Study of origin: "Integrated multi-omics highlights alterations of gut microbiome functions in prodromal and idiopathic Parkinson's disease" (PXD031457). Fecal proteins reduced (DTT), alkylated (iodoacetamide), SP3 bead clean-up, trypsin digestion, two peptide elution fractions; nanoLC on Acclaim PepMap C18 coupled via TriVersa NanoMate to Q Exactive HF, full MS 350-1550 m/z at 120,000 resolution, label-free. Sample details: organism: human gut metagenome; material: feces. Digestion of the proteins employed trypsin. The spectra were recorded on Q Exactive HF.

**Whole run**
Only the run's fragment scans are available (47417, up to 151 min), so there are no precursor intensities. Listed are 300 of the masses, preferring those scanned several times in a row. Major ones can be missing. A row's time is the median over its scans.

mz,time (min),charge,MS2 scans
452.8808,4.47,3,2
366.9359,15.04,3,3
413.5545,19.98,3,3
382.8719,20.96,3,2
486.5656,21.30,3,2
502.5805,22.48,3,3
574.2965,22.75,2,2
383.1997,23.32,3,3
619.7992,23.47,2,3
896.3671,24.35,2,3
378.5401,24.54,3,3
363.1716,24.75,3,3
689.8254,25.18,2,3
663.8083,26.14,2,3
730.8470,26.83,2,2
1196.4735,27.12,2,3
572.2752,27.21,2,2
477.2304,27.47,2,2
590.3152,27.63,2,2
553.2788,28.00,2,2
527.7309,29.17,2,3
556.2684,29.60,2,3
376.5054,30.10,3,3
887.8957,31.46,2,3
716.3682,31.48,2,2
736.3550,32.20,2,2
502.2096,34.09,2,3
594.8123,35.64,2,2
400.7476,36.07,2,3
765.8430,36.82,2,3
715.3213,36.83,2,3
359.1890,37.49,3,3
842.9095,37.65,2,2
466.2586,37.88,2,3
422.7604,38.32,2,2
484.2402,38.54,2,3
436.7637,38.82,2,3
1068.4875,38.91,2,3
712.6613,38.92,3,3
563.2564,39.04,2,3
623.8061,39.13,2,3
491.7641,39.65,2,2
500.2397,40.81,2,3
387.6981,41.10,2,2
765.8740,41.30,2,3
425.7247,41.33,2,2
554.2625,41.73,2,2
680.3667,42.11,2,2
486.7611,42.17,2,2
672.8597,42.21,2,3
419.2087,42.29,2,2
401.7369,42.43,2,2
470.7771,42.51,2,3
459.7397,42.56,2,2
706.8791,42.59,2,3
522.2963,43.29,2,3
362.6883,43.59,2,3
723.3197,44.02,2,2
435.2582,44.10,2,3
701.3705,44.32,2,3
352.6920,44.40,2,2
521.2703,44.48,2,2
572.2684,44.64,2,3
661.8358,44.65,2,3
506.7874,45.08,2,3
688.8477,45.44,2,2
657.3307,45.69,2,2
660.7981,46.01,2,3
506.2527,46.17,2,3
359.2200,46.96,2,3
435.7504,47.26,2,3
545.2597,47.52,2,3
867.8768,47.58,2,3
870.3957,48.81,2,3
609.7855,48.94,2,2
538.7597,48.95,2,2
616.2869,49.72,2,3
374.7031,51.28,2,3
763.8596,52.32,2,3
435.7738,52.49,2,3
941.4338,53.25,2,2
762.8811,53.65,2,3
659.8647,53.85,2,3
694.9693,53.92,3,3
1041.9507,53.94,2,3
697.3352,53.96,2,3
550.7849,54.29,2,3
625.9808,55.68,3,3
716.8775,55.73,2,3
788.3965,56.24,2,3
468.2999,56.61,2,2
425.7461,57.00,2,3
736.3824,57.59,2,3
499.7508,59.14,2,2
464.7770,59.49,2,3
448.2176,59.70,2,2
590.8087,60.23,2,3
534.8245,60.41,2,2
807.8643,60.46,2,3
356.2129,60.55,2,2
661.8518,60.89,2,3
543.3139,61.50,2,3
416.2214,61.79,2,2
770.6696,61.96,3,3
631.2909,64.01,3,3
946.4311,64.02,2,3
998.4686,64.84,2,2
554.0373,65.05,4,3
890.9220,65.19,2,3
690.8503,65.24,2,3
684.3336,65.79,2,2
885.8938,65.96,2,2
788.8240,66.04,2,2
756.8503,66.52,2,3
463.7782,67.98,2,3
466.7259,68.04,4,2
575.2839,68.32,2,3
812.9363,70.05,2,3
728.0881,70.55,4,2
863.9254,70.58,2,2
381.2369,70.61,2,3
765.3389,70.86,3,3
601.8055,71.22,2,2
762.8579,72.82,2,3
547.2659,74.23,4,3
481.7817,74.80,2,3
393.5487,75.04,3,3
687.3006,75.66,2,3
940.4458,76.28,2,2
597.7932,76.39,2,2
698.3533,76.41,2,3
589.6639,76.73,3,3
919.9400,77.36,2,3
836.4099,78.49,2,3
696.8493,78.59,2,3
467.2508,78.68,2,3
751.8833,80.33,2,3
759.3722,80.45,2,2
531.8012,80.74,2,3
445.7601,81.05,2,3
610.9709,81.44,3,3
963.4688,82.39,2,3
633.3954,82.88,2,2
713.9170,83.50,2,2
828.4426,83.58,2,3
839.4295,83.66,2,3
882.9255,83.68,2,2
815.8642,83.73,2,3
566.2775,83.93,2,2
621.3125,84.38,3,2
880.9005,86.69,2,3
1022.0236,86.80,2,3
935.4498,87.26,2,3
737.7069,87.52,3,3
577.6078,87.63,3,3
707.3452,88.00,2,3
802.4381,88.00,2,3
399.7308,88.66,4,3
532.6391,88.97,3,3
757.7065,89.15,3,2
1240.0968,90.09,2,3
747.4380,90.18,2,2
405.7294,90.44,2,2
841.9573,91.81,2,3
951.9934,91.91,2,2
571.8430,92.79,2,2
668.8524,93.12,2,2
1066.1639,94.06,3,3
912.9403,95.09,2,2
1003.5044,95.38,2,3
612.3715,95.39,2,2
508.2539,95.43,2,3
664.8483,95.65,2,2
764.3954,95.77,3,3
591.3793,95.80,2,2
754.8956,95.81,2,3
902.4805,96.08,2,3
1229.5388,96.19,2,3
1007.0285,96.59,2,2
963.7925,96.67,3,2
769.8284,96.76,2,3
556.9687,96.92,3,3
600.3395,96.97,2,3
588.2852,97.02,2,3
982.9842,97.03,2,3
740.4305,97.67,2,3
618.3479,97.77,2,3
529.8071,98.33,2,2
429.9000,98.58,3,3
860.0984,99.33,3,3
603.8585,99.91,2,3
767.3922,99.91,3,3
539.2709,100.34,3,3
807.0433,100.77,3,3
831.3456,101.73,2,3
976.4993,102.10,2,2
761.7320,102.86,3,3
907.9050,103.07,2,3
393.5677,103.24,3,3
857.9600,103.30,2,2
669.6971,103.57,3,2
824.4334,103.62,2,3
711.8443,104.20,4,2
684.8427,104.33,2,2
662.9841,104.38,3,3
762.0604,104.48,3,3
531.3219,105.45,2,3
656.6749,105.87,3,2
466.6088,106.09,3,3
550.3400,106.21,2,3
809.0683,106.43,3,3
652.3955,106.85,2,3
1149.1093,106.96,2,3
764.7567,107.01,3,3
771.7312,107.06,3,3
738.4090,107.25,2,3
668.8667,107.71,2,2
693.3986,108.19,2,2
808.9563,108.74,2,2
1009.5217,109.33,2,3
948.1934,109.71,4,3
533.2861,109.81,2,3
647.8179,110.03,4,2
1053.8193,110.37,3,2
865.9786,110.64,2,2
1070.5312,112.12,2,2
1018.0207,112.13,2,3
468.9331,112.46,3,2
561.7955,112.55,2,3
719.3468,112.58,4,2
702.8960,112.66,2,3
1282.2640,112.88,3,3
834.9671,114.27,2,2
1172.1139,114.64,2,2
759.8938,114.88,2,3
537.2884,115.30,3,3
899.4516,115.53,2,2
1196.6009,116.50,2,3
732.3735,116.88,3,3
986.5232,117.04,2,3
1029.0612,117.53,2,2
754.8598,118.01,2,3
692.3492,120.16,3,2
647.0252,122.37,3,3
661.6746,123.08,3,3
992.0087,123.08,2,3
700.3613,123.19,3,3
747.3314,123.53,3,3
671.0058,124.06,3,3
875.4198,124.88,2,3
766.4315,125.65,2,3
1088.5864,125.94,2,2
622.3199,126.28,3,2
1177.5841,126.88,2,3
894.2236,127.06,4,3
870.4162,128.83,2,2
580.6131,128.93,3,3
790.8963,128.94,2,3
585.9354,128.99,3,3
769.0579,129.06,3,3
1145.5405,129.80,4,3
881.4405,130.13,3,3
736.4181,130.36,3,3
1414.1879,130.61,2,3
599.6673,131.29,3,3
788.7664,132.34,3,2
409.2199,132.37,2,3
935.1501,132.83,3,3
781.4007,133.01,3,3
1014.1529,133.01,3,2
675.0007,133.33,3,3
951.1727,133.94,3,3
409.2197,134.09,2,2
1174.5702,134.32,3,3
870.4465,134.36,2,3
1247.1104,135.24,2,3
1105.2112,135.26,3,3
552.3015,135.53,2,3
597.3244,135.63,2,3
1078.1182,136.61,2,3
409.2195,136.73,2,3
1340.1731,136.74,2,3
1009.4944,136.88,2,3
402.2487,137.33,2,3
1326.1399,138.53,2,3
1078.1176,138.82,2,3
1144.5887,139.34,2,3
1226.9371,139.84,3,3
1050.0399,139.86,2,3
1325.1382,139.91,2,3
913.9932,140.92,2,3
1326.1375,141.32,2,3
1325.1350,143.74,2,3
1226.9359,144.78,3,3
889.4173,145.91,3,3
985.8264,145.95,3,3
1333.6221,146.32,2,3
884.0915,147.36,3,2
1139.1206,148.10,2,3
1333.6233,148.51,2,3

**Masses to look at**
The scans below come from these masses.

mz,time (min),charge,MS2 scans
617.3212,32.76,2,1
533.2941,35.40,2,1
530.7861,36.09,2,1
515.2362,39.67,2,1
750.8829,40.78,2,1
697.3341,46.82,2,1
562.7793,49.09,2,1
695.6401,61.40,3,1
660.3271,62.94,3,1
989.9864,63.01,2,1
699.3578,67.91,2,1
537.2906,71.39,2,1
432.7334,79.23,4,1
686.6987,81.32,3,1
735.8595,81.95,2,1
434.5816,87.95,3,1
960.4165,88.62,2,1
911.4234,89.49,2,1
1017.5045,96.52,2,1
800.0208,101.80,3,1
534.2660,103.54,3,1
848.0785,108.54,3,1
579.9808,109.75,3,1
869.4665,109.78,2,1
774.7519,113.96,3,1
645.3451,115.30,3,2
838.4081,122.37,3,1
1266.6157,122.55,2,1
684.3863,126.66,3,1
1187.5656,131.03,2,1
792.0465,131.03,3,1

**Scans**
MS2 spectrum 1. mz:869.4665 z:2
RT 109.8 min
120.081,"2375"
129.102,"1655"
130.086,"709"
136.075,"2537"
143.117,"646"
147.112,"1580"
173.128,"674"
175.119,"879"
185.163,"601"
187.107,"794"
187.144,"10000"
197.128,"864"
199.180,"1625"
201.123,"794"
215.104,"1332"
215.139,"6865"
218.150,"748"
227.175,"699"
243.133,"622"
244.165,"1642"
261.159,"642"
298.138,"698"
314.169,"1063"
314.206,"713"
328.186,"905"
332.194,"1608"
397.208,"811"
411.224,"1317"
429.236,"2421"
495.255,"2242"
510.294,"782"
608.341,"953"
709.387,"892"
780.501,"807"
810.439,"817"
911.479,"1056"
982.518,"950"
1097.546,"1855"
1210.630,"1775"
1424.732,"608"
Marked peaks: y1 147.112, y2 218.150, y3 332.194, y4 495.255, y5 608.341, y6 709.387, y7 810.439, y8 911.479, y9 982.518, y10 1097.546, y11 1210.630, y13 1424.732, b2 215.139, b3 314.206, b4 429.236, y1-H2O 129.102, y1-NH3 130.086, y2-NH3 201.123, b2-H2O 197.128, b4-H2O 411.224, b5-H2O 510.294, a2 187.144, int(VD-CO) 187.107, int(VD) 215.104, int(VDV) 314.169, int(IVD) 328.186, Y immonium 136.075
Call: TIVDVLDATTTLYNAK, confident

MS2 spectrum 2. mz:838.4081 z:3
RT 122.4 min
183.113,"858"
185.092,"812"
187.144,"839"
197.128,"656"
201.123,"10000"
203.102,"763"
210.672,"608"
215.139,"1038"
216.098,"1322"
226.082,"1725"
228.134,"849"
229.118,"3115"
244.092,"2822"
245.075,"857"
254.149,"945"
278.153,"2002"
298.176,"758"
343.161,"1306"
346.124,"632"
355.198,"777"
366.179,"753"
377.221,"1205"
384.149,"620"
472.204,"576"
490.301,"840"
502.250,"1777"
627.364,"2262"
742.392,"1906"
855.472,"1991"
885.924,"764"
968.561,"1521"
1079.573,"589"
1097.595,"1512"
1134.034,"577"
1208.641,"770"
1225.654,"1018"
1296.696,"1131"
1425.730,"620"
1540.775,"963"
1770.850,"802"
Marked peaks: y2 278.153, y3 377.221, y4 490.301, y5 627.364, y6 742.392, y7 855.472, y8 968.561, y9 1097.595, y10 1225.654, y11 1296.696, y12 1425.730, y13 1540.775, y15 1770.850, y15++ 885.924, b2 229.118, b3 343.161, b4 472.204, y9-H2O 1079.573, y10-NH3 1208.641, y20-H2O++ 1134.034, a2 201.123, int(TL-CO) 187.144, int(TL-H2O) 197.128, int(TL) 215.139, int(NE-CO) 216.098, int(NE-H2O) 226.082, int(LN) 228.134, int(NE) 244.092, int(ED) 245.075, int(TED) 346.124, int(IDH) 366.179
Call: DLNEGTLTEDEAQELIDHLVMK, confident

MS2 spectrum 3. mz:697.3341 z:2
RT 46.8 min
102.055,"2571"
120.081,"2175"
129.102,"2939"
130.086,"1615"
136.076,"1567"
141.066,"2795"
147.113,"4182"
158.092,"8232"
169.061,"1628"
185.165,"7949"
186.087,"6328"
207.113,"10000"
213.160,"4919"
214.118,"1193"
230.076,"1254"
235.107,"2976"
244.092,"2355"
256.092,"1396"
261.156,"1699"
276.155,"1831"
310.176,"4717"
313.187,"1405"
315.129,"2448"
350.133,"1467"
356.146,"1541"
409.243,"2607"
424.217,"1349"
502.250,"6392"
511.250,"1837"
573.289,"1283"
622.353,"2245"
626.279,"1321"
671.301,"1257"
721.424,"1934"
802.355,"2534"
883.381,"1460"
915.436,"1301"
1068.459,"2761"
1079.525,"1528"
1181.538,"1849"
Marked peaks: y1 147.113, y2 310.176, y3 409.243, y5 622.353, y6 721.424, y9 1079.525, b2 186.087, b3 315.129, y1-H2O 129.102, y1-NH3 130.086, b2-NH3 169.061, a2 158.092, int(VNV) 313.187, E immonium 102.055, Y immonium 136.076
Call: NAENDEVNVVYK, confident

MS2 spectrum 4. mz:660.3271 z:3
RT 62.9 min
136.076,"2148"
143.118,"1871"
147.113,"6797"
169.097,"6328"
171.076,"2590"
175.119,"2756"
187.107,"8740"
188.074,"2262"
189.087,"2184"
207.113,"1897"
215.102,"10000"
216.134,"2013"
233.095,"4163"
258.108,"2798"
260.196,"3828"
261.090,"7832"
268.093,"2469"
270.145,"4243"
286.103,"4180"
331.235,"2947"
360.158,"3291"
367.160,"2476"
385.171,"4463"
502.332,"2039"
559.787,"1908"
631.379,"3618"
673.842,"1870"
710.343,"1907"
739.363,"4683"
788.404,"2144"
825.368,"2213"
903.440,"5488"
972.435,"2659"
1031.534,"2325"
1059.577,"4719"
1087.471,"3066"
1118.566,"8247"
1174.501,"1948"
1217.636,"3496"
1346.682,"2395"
Marked peaks: y1 147.113, y2 260.196, y3 331.235, y8 903.440, y9 1031.534, y10 1118.566, y10++ 559.787, y11 1217.636, y12 1346.682, y12++ 673.842, y13++ 739.363, b2 215.102, b4-H2O 385.171, a2 187.107, int(TS-H2O) 171.076, int(TS) 189.087, int(SK) 216.134, int(ME-CO) 233.095, int(EQ) 258.108, int(ME) 261.090, int(VME) 360.158
Call: VDTSVMEVSKDEQAEAIK, confident

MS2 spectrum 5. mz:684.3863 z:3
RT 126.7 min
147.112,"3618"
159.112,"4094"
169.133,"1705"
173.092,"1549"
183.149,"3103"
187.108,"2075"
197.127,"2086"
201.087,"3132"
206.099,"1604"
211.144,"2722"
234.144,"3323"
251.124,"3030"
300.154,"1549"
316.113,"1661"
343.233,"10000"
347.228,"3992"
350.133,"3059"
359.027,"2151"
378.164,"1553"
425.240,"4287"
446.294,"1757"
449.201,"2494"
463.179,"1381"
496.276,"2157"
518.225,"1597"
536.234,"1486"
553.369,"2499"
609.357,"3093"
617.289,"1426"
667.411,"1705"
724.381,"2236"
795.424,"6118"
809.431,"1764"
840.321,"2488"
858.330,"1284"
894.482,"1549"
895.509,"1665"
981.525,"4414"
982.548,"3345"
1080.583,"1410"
Marked peaks: y1 147.112, y3 343.233, y5 553.369, y6 667.411, y8 895.509, y9 982.548, b2 201.087, b8 809.431, a2 173.092, int(DAL) 300.154, int(PLVD) 425.240, int(PLVDA) 496.276
Call: EALPLVDALFSEVNPIPVK, fairly confident
Looks chimeric with: MFGEEYTLVSVADYVLSK, 3+, precursor 684.34. Ions: y2 234.144, y3 347.228, y4 446.294, y5 609.357, y6 724.381, y7 795.424, b7 858.330, y9 981.525, y10 1080.583

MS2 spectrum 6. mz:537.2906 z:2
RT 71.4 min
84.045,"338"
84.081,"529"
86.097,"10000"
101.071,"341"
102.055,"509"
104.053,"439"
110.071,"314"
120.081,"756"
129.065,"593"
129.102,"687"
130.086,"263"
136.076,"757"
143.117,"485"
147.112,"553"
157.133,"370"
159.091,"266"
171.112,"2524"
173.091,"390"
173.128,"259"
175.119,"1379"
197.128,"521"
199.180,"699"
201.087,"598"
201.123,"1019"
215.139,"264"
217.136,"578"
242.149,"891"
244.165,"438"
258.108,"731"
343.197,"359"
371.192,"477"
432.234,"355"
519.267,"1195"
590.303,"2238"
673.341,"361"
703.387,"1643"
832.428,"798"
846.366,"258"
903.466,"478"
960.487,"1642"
Marked peaks: y1 175.119, y3 432.234, y4 519.267, y5 590.303, y6 703.387, y7 832.428, y8 903.466, y9 960.487, b2 171.112, b3 242.149, b4 371.192, a2 143.117, a4 343.197, int(GA-CO) 101.071, int(GA) 129.065, int(AE-CO) 173.091, int(AE) 201.087, int(GAE) 258.108, E-H2O immonium 84.045, L/I immonium 86.097, E immonium 102.055, W immonium 159.091
Call: IGAELASWAR, confident

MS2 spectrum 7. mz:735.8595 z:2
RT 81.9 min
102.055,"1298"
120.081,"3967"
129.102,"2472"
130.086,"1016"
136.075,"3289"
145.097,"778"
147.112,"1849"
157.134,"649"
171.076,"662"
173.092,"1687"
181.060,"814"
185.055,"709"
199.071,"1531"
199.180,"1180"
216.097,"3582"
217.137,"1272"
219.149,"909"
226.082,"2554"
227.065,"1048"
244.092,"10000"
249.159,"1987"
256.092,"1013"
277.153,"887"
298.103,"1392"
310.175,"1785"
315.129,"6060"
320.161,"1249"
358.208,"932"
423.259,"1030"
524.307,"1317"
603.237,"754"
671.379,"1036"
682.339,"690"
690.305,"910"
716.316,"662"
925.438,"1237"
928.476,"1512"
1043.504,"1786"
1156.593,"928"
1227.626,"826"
Marked peaks: y1 147.112, y2 310.175, y3 423.259, y4 524.307, y5 671.379, y8 928.476, y9 1043.504, y10 1156.593, y11 1227.626, b2 244.092, b3 315.129, y1-H2O 129.102, y1-NH3 130.086, b2-H2O 226.082, b2-NH3 227.065, b3-NH3 298.103, a2 216.097, int(LY-CO) 249.159, int(LY) 277.153, E immonium 102.055, F immonium 120.081, Y immonium 136.075
Call: NEALDGAEFTLYK, confident

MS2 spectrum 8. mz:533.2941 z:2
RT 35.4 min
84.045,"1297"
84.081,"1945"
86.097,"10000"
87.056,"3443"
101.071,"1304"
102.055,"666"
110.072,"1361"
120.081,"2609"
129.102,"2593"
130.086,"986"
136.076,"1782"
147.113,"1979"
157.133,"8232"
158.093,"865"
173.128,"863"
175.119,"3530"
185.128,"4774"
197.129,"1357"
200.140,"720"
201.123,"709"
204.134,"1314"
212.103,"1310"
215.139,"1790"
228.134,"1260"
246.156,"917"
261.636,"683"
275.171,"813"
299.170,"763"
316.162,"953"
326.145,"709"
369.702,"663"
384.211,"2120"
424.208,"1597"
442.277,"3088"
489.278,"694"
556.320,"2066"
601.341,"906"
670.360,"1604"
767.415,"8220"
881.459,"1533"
Marked peaks: y1 175.119, y2 246.156, y4 442.277, y5 556.320, y6 670.360, y7 767.415, y7++ 384.211, y8 881.459, b2 185.128, b3 299.170, y1-NH3 158.093, a2 157.133, int(PV) 197.129, int(LN-CO) 200.140, int(NP) 212.103, int(LN) 228.134, int(NPN) 326.145, L/I immonium 86.097, N immonium 87.056
Call: ALNPNNPVAR, confident

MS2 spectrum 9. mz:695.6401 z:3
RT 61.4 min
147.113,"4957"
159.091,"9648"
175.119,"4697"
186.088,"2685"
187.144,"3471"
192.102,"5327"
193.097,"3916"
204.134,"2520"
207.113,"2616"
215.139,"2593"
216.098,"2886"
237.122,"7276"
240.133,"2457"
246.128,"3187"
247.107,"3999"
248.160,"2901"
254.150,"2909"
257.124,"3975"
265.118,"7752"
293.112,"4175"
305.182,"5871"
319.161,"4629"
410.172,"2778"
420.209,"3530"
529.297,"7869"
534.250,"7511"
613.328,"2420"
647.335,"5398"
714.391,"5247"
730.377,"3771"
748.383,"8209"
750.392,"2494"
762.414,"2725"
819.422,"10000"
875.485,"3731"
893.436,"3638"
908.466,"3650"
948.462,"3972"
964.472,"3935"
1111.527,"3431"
Marked peaks: y1 147.113, y2 248.160, y3 305.182, y4 420.209, y5 534.250, y6 647.335, y7 748.383, y8 819.422, y9 948.462, y10 1111.527, y7-H2O 730.377, b2-H2O 240.133, int(TL-CO) 187.144, int(TL) 215.139, int(EY-CO) 265.118, int(EY) 293.112, W immonium 159.091
Call: EKDN[+0.9840]GNWEYEATLNDGTK, leaning / EKDNGN[+0.9840]WEYEATLNDGTK, doubtful
These differ only in where the modification sits.

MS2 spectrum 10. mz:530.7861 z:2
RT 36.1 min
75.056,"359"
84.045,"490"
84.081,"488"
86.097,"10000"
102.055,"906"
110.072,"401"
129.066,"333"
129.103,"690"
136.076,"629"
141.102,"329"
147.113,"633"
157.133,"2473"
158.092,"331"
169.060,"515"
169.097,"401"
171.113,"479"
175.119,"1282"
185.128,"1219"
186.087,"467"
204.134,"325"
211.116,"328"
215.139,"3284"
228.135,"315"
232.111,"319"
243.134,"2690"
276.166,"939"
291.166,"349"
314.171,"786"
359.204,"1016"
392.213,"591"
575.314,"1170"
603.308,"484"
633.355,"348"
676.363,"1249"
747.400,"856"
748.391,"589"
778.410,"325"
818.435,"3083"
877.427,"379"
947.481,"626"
Marked peaks: y1 175.119, y2 276.166, y5 575.314, y6 676.363, y7 747.400, y8 818.435, y9 947.481, b2 243.134, b3 314.171, y1-NH3 158.092, a2 215.139, int(GI) 171.113, E-H2O immonium 84.045, L/I immonium 86.097, E immonium 102.055
Call: IEAATGIETR, confident

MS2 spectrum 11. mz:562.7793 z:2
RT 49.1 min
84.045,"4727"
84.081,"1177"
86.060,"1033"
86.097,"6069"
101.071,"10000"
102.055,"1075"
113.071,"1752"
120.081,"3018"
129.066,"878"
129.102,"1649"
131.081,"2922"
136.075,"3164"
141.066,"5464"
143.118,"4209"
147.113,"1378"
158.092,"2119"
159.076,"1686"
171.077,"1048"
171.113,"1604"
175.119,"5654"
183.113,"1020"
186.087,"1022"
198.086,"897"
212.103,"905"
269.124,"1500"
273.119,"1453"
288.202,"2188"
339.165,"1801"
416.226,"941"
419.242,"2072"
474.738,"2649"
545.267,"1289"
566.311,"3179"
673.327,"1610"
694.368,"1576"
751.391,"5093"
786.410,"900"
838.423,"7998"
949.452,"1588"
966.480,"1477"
Marked peaks: y1 175.119, y2 288.202, y3 419.242, y4 566.311, y5 694.368, y6 751.391, y7 838.423, y8 966.480, b2 159.076, y1-NH3 158.092, y8-NH3 949.452, y8-H2O++ 474.738, b2-H2O 141.066, b3-H2O 269.124, a2 131.081, int(GQ) 186.087, int(QSG) 273.119, Q-NH3 immonium 84.045, L/I immonium 86.097, Q immonium 101.071, F immonium 120.081
Call: GTQSGQFMIR, confident

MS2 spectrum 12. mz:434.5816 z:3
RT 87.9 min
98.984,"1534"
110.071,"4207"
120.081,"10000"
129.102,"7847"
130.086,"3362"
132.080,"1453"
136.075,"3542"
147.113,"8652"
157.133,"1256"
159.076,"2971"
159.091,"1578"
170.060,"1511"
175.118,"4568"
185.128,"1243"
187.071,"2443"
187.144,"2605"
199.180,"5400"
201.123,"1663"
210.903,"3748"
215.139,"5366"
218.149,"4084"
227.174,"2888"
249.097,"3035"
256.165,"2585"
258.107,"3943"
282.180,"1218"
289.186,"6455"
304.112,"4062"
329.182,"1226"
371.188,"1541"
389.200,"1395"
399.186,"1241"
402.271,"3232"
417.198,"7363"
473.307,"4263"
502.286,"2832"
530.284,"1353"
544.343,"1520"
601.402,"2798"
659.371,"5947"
Marked peaks: y1 147.113, y2 218.149, y3 289.186, y4 402.271, y5 473.307, y6 544.343, y7 659.371, b2 215.139, b4 417.198, b5 530.284, y1-H2O 129.102, y1-NH3 130.086, y2-NH3 201.123, b4-H2O 399.186, a2 187.144, a4 389.200, a5 502.286, int(AI-CO) 157.133, int(DA-CO) 159.076, int(AI) 185.128, int(DA) 187.071, int(IL-CO) 199.180, int(IL) 227.174, int(AAI) 256.165, int(DAA) 258.107, int(TSD) 304.112
Call: LTSDILDAAIAAK, confident

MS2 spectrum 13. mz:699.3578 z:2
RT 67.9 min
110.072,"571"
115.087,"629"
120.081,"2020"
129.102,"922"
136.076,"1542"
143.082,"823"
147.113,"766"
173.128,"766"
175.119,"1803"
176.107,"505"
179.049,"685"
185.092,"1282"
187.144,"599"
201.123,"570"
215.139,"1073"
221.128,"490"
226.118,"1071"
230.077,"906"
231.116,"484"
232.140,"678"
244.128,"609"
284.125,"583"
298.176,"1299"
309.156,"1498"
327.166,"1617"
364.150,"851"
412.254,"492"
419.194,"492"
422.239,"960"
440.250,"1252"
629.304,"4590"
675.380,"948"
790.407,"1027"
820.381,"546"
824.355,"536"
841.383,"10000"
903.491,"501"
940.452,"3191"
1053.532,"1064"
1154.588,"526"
Marked peaks: y1 175.119, y5 629.304, y7 841.383, y8 940.452, y9 1053.532, y10 1154.588, b2 143.082, b3 244.128, y7-NH3 824.355, b3-H2O 226.118, b4-H2O 327.166, b5-H2O 440.250, a2 115.087, int(TL-CO) 187.144, int(TL) 215.139, int(PDA) 284.125, Y immonium 136.076
Call: AATTLVPDAYGYR, confident
Looks chimeric with: FTDMIDGQTITR, 2+, precursor 699.34. Ions: b3 364.150, y6 675.380, y7 790.407, y8 903.491

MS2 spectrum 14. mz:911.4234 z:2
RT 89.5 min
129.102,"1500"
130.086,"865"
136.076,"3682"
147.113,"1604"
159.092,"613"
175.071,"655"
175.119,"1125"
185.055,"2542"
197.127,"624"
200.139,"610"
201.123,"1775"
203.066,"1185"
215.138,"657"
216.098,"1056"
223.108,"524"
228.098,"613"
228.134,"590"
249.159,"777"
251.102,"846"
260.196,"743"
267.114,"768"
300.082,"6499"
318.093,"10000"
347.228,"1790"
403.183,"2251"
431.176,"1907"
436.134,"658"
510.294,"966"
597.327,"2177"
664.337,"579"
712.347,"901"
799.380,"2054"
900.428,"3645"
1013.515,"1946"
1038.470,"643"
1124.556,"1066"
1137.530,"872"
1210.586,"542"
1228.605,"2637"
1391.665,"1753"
Marked peaks: y1 147.113, y2 260.196, y3 347.228, y4 510.294, y5 597.327, y6 712.347, y7 799.380, y8 900.428, y9 1013.515, y11 1228.605, y12 1391.665, b2 203.066, b3 318.093, b4 431.176, y1-H2O 129.102, y1-NH3 130.086, y10-NH3 1124.556, y11-H2O 1210.586, b2-H2O 185.055, b3-H2O 300.082, a2 175.071, a4 403.183, int(LT-H2O) 197.127, int(SL) 201.123, int(LT) 215.138, int(SQ) 216.098, int(YS-CO) 223.108, int(YS) 251.102, Y immonium 136.076
Call: DSDIYSQLTSDSYSLK, confident

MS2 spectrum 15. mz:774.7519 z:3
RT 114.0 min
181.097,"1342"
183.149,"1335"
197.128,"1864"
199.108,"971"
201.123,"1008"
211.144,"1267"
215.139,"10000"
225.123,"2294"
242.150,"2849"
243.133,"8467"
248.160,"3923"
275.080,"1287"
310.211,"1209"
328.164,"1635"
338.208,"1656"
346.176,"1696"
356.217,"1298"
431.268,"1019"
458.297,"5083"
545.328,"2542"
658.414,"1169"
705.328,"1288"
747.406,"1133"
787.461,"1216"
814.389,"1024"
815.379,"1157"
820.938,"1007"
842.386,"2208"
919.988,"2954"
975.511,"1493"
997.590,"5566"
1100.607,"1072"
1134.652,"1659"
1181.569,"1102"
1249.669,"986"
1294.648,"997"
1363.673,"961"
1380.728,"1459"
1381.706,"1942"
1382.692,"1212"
Marked peaks: y2 248.160, y4 458.297, y5 545.328, y6 658.414, y7 787.461, y9 997.590, y10 1134.652, y11 1249.669, y12 1380.728, y13++ 747.406, y14++ 820.938, y16++ 919.988, b2 243.133, b3 356.217, y17-NH3++ 975.511, b2-H2O 225.123, b3-H2O 338.208, a2 215.139, int(PT-H2O) 181.097, int(PI-CO) 183.149, int(PT) 199.108, int(IS) 201.123, int(PI) 211.144, int(IQ) 242.150, int(PTF-H2O) 328.164, int(PTF) 346.176, int(PTFIMD) 705.328
Call: ELIQPTFIMDHPIEISPLTK, confident

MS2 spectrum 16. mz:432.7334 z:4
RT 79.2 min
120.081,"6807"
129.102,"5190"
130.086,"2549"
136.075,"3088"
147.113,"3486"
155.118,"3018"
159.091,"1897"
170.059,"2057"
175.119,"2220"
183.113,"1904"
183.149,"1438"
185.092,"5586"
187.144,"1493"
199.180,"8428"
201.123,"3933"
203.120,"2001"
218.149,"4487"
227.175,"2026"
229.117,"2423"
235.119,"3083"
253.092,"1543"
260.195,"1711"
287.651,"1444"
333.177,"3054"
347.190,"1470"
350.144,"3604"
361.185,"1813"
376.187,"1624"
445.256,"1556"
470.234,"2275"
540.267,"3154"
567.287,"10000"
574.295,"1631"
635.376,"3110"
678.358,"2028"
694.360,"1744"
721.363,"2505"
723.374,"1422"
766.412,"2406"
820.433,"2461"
Marked peaks: y1 147.113, y2 218.149, y3 333.177, y4 470.234, y5 567.287, y9++ 540.267, b2 227.175, y1-H2O 129.102, y1-NH3 130.086, y2-NH3 201.123, a2 199.180, int(LD) 229.117, int(PH) 235.119, int(HD) 253.092, int(PHD) 350.144, int(EFV) 376.187, int(PPLH) 445.256, int(PPLHE) 574.295, int(PPLHEF) 721.363, F immonium 120.081
Call: LLDPPLHEFVPHDAK, confident

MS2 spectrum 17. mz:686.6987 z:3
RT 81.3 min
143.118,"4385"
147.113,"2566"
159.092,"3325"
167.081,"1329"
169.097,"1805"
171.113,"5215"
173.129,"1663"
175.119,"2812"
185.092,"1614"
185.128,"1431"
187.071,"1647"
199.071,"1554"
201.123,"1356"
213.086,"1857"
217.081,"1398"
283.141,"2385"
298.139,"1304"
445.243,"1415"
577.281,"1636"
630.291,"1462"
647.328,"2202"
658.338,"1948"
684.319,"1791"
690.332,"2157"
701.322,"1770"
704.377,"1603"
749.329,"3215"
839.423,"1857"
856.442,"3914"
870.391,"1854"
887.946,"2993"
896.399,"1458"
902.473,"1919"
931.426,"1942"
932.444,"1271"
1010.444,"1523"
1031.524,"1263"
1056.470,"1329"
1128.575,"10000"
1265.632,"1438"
Marked peaks: y1 175.119, y8 902.473, y9 1031.524, y10 1128.575, y11 1265.632, y12++ 690.332, y15++ 839.423, y16++ 887.946, b2 171.113, a2 143.118, int(PAN) 283.141, int(PANINH) 647.328
Call: AVLPANINHPESEPMIIGR, confident

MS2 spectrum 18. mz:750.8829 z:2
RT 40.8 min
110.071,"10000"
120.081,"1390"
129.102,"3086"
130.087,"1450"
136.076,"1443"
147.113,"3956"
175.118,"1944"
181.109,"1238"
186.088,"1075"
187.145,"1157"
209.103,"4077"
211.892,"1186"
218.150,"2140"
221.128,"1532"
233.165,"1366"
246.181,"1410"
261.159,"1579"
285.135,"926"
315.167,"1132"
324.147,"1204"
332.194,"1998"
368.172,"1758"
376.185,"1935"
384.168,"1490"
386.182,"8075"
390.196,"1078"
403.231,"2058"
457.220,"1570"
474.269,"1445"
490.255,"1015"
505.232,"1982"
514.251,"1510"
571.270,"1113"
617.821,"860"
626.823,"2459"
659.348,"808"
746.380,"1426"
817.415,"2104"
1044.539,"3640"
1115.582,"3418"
Marked peaks: y1 147.113, y2 218.150, y3 332.194, y4 403.231, y5 474.269, y7 659.348, y8 746.380, y9 817.415, y12 1044.539, y13 1115.582, y14++ 626.823, b3 386.182, b4 457.220, b6 571.270, y1-H2O 129.102, y1-NH3 130.087, y3-NH3 315.167, y14-H2O++ 617.821, b3-H2O 368.172, a2 221.128, int(HA-CO) 181.109, int(NA) 186.088, int(HA) 209.103, int(FH) 285.135, H immonium 110.071, F immonium 120.081
Call: TFHAGGIASNAAANAK, confident

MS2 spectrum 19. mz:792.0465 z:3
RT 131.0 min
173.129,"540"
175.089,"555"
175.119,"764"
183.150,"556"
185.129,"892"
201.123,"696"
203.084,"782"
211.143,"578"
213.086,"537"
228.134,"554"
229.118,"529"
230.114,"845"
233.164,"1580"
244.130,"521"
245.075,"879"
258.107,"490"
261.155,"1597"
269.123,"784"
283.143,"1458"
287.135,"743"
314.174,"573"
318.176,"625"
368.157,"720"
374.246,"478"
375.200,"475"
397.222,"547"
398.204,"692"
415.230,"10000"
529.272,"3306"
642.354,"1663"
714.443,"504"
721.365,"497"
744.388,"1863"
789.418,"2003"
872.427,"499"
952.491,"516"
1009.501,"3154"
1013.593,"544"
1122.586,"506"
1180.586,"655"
Marked peaks: y2 261.155, y3 318.176, y4 415.230, y5 529.272, y6 642.354, y7 789.418, y8 952.491, y9 1009.501, y10 1122.586, b2 203.084, y2-NH3 244.130, y4-NH3 398.204, a2 175.089, int(ID-CO) 201.123, int(IN) 228.134, int(ID) 229.118, int(TQ) 230.114, int(DE) 245.075, int(QE) 258.107, int(NPG) 269.123, int(GYF) 368.157, int(FIN) 375.200
Call: AMTQEFIDEWLGYFINPGNK isolated at M+1, confident

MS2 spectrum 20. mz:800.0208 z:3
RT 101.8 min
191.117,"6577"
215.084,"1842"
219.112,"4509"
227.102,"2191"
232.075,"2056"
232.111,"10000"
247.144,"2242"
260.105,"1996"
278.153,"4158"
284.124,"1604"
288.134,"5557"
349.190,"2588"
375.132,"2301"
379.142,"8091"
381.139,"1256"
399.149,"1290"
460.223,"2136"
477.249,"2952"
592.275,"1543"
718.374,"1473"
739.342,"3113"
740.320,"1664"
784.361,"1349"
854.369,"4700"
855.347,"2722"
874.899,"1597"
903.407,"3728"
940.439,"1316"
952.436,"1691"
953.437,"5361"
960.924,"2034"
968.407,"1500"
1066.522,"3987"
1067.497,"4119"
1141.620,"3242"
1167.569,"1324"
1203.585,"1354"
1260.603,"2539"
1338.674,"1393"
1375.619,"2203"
Marked peaks: y2 278.153, y3 349.190, y4 477.249, y5 592.275, y6 739.342, y7 854.369, y8 953.437, y9 1066.522, y10 1203.585, y11 1260.603, y12 1375.619, y15++ 874.899, y16++ 903.407, y17++ 960.924, b2 219.112, b3 379.142, y4-NH3 460.223, a2 191.117, int(PE) 227.102, int(AC[+57.0215]) 232.075, int(C[+57.0215]V-CO) 232.111, int(C[+57.0215]V) 260.105, int(GPE) 284.124, int(C[+57.0215]VD) 375.132, int(DGPE) 399.149
Call: FAC[+57.0215]VDGPEFDGHLVDFDQAMK, confident

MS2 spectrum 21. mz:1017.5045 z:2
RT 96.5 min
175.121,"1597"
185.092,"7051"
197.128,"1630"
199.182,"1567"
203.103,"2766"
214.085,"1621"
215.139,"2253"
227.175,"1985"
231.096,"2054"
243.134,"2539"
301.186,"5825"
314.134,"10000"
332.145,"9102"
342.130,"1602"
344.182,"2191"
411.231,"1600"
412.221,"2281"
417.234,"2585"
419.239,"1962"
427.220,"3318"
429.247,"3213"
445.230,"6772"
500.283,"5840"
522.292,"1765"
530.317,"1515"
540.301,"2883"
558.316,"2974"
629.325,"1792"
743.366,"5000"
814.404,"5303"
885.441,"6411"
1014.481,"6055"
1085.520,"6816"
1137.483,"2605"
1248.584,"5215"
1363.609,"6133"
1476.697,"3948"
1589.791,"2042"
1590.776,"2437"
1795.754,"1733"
Marked peaks: y3 301.186, y4 429.247, y5 500.283, y6 629.325, y7 743.366, y8 814.404, y9 885.441, y10 1014.481, y11 1085.520, y12 1248.584, y13 1363.609, y14 1476.697, y15 1589.791, b2 203.103, b3 332.145, b4 445.230, b5 558.316, y4-NH3 412.221, b2-H2O 185.092, b3-H2O 314.134, b4-H2O 427.220, b5-H2O 540.301, a4 417.234, a5 530.317, int(IL-CO) 199.182, int(EI-CO) 215.139, int(IL) 227.175, int(TE) 231.096, int(EI) 243.134, int(TEI) 344.182
Call: TTEILLDYAEAANEAQGPK, confident

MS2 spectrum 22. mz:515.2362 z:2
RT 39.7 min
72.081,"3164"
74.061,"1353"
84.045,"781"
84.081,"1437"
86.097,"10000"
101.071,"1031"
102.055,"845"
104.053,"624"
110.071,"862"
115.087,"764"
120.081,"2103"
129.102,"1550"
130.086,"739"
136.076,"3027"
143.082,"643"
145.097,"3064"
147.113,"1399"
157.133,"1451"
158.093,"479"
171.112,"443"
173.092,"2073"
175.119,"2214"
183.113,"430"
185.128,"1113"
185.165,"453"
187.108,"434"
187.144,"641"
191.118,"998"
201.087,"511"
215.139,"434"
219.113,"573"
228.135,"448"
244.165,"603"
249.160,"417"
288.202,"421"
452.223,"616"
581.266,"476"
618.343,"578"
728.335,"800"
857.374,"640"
Marked peaks: y1 175.119, y3 452.223, y4 581.266, y5 728.335, y6 857.374, b2 173.092, y1-NH3 158.093, a1 74.061, a2 145.097, E-H2O immonium 84.045, E immonium 102.055, F immonium 120.081, Y immonium 136.076
Call: TAEFENYR, confident

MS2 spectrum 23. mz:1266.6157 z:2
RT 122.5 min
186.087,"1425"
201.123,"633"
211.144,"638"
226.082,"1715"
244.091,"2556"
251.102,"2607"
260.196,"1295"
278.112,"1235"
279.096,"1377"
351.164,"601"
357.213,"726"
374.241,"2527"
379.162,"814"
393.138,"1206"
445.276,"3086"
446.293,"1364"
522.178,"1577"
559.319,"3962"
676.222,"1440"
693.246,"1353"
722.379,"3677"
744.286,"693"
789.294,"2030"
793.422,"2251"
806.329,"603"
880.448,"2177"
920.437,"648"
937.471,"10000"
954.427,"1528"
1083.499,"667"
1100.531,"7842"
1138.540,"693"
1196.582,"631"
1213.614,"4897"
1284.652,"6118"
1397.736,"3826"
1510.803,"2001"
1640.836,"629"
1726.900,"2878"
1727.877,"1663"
Marked peaks: y2 260.196, y3 374.241, y4 445.276, y5 559.319, y6 722.379, y7 793.422, y8 880.448, y9 937.471, y10 1100.531, y11 1213.614, y12 1284.652, y13 1397.736, y16 1726.900, b2 279.096, b3 393.138, b4 522.178, b6 693.246, b7 806.329, y3-NH3 357.213, y9-NH3 920.437, y10-NH3 1083.499, y11-NH3 1196.582, b6-NH3 676.222, b7-NH3 789.294, a2 251.102, int(NA) 186.087, int(LS) 201.123, int(NE-H2O) 226.082, int(NE) 244.091, int(YN) 278.112, int(YGSA) 379.162
Call: DYNENGLSELLALYGSAYNANIK, confident

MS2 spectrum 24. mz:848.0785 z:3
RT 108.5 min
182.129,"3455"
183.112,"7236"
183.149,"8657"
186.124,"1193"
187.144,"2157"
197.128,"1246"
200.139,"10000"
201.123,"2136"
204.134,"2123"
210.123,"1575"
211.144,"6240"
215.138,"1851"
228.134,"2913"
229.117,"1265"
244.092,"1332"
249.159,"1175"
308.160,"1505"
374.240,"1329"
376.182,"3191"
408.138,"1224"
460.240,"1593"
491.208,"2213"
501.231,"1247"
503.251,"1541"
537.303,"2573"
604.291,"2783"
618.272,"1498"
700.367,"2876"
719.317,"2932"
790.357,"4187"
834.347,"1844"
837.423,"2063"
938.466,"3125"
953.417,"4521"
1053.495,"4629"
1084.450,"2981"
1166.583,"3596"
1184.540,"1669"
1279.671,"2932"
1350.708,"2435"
Marked peaks: y4 374.240, y5 537.303, y6 700.367, y7 837.423, y8 938.466, y9 1053.495, y10 1166.583, y11 1279.671, y12 1350.708, b2 228.134, b2-H2O 210.123, b3-NH3 308.160, a2 200.139, int(YED) 408.138, int(PLYE) 503.251, int(PLYED) 618.272
Call: QVPLYEDTDMALLDTHYYGGIK, fairly confident

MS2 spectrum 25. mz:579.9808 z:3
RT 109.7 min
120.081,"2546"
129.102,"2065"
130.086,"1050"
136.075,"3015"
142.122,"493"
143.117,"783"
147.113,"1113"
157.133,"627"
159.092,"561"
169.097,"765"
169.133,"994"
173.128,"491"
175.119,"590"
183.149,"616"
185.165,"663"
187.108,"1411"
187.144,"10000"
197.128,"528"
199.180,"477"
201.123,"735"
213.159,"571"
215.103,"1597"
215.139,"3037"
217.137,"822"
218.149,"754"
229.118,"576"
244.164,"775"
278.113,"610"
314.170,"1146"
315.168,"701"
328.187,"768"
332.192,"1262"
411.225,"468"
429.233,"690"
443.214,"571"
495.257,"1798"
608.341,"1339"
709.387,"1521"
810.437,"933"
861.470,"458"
The same neutral mass as scan 1, in a different charge state and at about the same time. Recurring here: that scan's b4, y1, y2, y3, y4, y5, y6 and y7.
Marked peaks: y1 147.113, y2 218.149, y3 332.192, y4 495.257, y5 608.341, y6 709.387, y7 810.437, b2 215.139, b4 429.233, y1-H2O 129.102, y1-NH3 130.086, y2-NH3 201.123, y3-NH3 315.168, b2-H2O 197.128, b4-H2O 411.225, a2 187.144, int(IV-CO) 185.165, int(VD-CO) 187.108, int(IV) 213.159, int(VD) 215.103, int(LD) 229.118, int(YN) 278.113, int(VDV) 314.170, int(IVD) 328.187, int(DVLD) 443.214, Y immonium 136.075
Call: TIVDVLDATTTLYNAK, confident

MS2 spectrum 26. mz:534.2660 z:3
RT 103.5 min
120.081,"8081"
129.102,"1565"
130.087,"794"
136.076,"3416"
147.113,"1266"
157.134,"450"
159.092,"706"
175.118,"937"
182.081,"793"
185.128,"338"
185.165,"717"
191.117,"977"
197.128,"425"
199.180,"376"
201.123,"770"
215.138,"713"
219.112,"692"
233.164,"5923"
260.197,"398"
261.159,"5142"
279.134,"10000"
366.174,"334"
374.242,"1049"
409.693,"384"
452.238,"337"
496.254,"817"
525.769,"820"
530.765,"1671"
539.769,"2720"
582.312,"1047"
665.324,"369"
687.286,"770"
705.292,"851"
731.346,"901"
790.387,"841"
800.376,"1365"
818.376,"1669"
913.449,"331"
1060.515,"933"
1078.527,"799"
Marked peaks: y1 182.081, y2 279.134, b2 261.159, b3 374.242, b8++ 496.254, b9 1078.527, b9++ 539.769, b9-H2O 1060.515, b9-H2O++ 530.765, a2 233.164, int(SI) 201.123, int(LDH) 366.174, F immonium 120.081, Y immonium 136.076
Call: LFLLDHHDSIMPY, confident

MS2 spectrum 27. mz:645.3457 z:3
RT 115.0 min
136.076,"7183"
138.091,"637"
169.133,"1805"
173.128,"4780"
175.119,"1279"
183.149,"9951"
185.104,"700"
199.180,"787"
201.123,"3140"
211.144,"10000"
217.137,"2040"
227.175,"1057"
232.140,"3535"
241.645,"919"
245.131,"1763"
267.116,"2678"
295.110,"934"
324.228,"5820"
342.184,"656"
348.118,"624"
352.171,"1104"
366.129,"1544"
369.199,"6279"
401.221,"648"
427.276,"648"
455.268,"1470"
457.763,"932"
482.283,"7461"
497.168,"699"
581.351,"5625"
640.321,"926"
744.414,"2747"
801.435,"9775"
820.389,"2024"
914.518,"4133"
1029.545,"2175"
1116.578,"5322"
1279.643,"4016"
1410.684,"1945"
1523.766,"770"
Marked peaks: y1 175.119, y2 232.140, y3 369.199, y3++ 185.104, y4 482.283, y4++ 241.645, y5 581.351, y6 744.414, y7 801.435, y7++ 401.221, y8 914.518, y8++ 457.763, y9 1029.545, y10 1116.578, y11 1279.643, y11++ 640.321, y12 1410.684, y13 1523.766, b2 201.123, y3-NH3 352.171, a2 173.128, int(PL-CO) 183.149, int(LL-CO) 199.180, int(PL) 211.144, int(LM-CO) 217.137, int(LL) 227.175, int(LM) 245.131, int(MY-CO) 267.116, int(MY) 295.110, int(PLL) 324.228, int(YSD-H2O) 348.118, int(YSD) 366.129, int(PLLM) 455.268, int(MYSD) 497.168, Y immonium 136.076
Call: VTPLLMYSDLGYVIHGR, confident

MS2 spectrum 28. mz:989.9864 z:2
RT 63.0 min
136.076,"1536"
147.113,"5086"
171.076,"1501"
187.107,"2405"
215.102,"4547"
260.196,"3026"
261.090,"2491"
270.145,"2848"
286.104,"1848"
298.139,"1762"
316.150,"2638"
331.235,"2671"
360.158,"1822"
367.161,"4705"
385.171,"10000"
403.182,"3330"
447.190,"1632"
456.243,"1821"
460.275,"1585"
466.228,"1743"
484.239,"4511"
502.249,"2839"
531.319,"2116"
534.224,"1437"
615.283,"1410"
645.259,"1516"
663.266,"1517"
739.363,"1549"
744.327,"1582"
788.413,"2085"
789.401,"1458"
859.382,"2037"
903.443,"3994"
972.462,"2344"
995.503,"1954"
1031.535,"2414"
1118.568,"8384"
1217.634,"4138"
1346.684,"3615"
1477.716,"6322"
The same neutral mass as scan 4, in a different charge state and at about the same time. The peaks in common include scan 4's y2, y3, y8, y9, y10, y11, y12 and y13++.
Marked peaks: y1 147.113, y2 260.196, y3 331.235, y4 460.275, y7 788.413, y8 903.443, y9 1031.535, y10 1118.568, y11 1217.634, y12 1346.684, y13 1477.716, y13++ 739.363, b2 215.102, b3 316.150, b4 403.182, b5 502.249, b3-H2O 298.139, b4-H2O 385.171, b5-H2O 484.239, b6-H2O 615.283, b7-H2O 744.327, a2 187.107, int(ME) 261.090, int(VME) 360.158, int(SVME) 447.190
Call: VDTSVMEVSKDEQAEAIK, confident

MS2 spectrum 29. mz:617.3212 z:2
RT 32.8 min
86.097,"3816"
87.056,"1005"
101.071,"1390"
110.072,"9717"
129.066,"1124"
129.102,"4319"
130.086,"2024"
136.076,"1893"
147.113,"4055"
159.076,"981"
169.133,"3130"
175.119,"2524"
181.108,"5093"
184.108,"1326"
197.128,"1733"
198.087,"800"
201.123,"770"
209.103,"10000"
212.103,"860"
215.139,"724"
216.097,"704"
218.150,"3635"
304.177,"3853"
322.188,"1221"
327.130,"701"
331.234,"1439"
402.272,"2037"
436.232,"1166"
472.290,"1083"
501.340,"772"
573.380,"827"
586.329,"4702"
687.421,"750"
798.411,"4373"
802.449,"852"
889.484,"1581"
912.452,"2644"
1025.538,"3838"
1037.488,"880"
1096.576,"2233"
Marked peaks: y1 147.113, y2 218.150, y3 331.234, y4 402.272, y5 501.340, b2 129.066, y1-H2O 129.102, y1-NH3 130.086, y2-NH3 201.123, y9-NH3++ 436.232, b3-H2O 212.103, b4-NH3 327.130, a2 101.071, L/I immonium 86.097, N immonium 87.056
Call: AGTNSDNAVALAK isolated at M+2, confident

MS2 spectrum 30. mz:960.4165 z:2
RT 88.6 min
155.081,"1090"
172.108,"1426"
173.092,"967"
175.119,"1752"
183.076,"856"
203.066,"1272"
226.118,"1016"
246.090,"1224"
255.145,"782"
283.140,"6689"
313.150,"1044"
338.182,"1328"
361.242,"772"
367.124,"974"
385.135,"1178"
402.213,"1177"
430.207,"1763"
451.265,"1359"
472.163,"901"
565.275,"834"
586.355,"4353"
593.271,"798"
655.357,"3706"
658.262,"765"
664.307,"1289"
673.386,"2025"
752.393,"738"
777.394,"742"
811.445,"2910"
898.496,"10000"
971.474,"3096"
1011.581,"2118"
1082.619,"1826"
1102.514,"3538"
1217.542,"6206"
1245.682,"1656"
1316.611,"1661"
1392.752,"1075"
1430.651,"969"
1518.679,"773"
Marked peaks: y1 175.119, y2 338.182, y3 451.265, y5 655.357, y7 811.445, y8 971.474, y9 1102.514, y10 1217.542, y11 1316.611, y12 1430.651, b2-H2O 183.076, b4-H2O 385.135, b5-H2O 472.163, a2 173.092
Call: EASDSNVDMC[+57.0215]GVGFLYR, confident
Looks chimeric with: MNPGQFYALPQSPQTLK, 2+, precursor 960.49. Ions: b2 246.090, y3 361.242, y5 586.355, y6 673.386, y8 898.496, y9 1011.581, y10 1082.619, y11 1245.682, y12 1392.752

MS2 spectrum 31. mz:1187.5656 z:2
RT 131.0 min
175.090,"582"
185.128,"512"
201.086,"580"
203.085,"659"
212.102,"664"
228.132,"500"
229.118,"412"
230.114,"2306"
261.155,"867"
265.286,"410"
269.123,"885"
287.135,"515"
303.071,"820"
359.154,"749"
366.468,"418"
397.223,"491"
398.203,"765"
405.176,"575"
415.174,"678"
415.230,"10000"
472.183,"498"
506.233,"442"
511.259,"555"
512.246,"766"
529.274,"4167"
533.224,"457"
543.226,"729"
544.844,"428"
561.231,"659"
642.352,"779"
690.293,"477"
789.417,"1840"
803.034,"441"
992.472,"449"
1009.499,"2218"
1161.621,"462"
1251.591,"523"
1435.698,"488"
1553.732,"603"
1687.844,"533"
Marked peaks: y2 261.155, y4 415.230, y5 529.274, y6 642.352, y7 789.417, y9 1009.499, b2 203.085, b5 561.231, y4-NH3 398.203, y5-NH3 512.246, y9-NH3 992.472, b5-H2O 543.226, b6-H2O 690.293, a2 175.090, int(NP) 212.102, int(IN) 228.132, int(ID) 229.118, int(TQ) 230.114, int(NPG) 269.123, int(TQE) 359.154, int(QEF) 405.176
Call: AMTQEFIDEWLGYFINPGNK isolated at M+1, fairly confident

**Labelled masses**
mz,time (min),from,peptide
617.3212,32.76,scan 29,AGTNSDNAVALAK isolated at M+2
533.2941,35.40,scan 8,ALNPNNPVAR
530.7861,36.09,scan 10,IEAATGIETR
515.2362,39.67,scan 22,TAEFENYR
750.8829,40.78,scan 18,TFHAGGIASNAAANAK
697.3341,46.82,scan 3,NAENDEVNVVYK
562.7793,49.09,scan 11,GTQSGQFMIR
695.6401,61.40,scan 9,EKDN[+0.9840]GNWEYEATLNDGTK (site uncertain)
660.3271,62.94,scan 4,VDTSVMEVSKDEQAEAIK
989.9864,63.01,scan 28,VDTSVMEVSKDEQAEAIK
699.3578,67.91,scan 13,AATTLVPDAYGYR
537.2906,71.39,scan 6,IGAELASWAR
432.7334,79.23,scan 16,LLDPPLHEFVPHDAK
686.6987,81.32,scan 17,AVLPANINHPESEPMIIGR
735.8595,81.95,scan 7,NEALDGAEFTLYK
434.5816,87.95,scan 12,LTSDILDAAIAAK
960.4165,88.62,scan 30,EASDSNVDMC[+57.0215]GVGFLYR
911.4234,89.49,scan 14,DSDIYSQLTSDSYSLK
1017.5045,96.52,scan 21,TTEILLDYAEAANEAQGPK
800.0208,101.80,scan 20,FAC[+57.0215]VDGPEFDGHLVDFDQAMK
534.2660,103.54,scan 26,LFLLDHHDSIMPY
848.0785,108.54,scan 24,QVPLYEDTDMALLDTHYYGGIK
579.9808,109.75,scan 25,TIVDVLDATTTLYNAK
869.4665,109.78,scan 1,TIVDVLDATTTLYNAK
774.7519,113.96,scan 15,ELIQPTFIMDHPIEISPLTK
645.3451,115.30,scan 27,VTPLLMYSDLGYVIHGR
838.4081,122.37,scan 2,DLNEGTLTEDEAQELIDHLVMK
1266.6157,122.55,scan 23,DYNENGLSELLALYGSAYNANIK
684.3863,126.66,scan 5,EALPLVDALFSEVNPIPVK
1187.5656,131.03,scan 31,AMTQEFIDEWLGYFINPGNK isolated at M+1
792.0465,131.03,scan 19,AMTQEFIDEWLGYFINPGNK isolated at M+1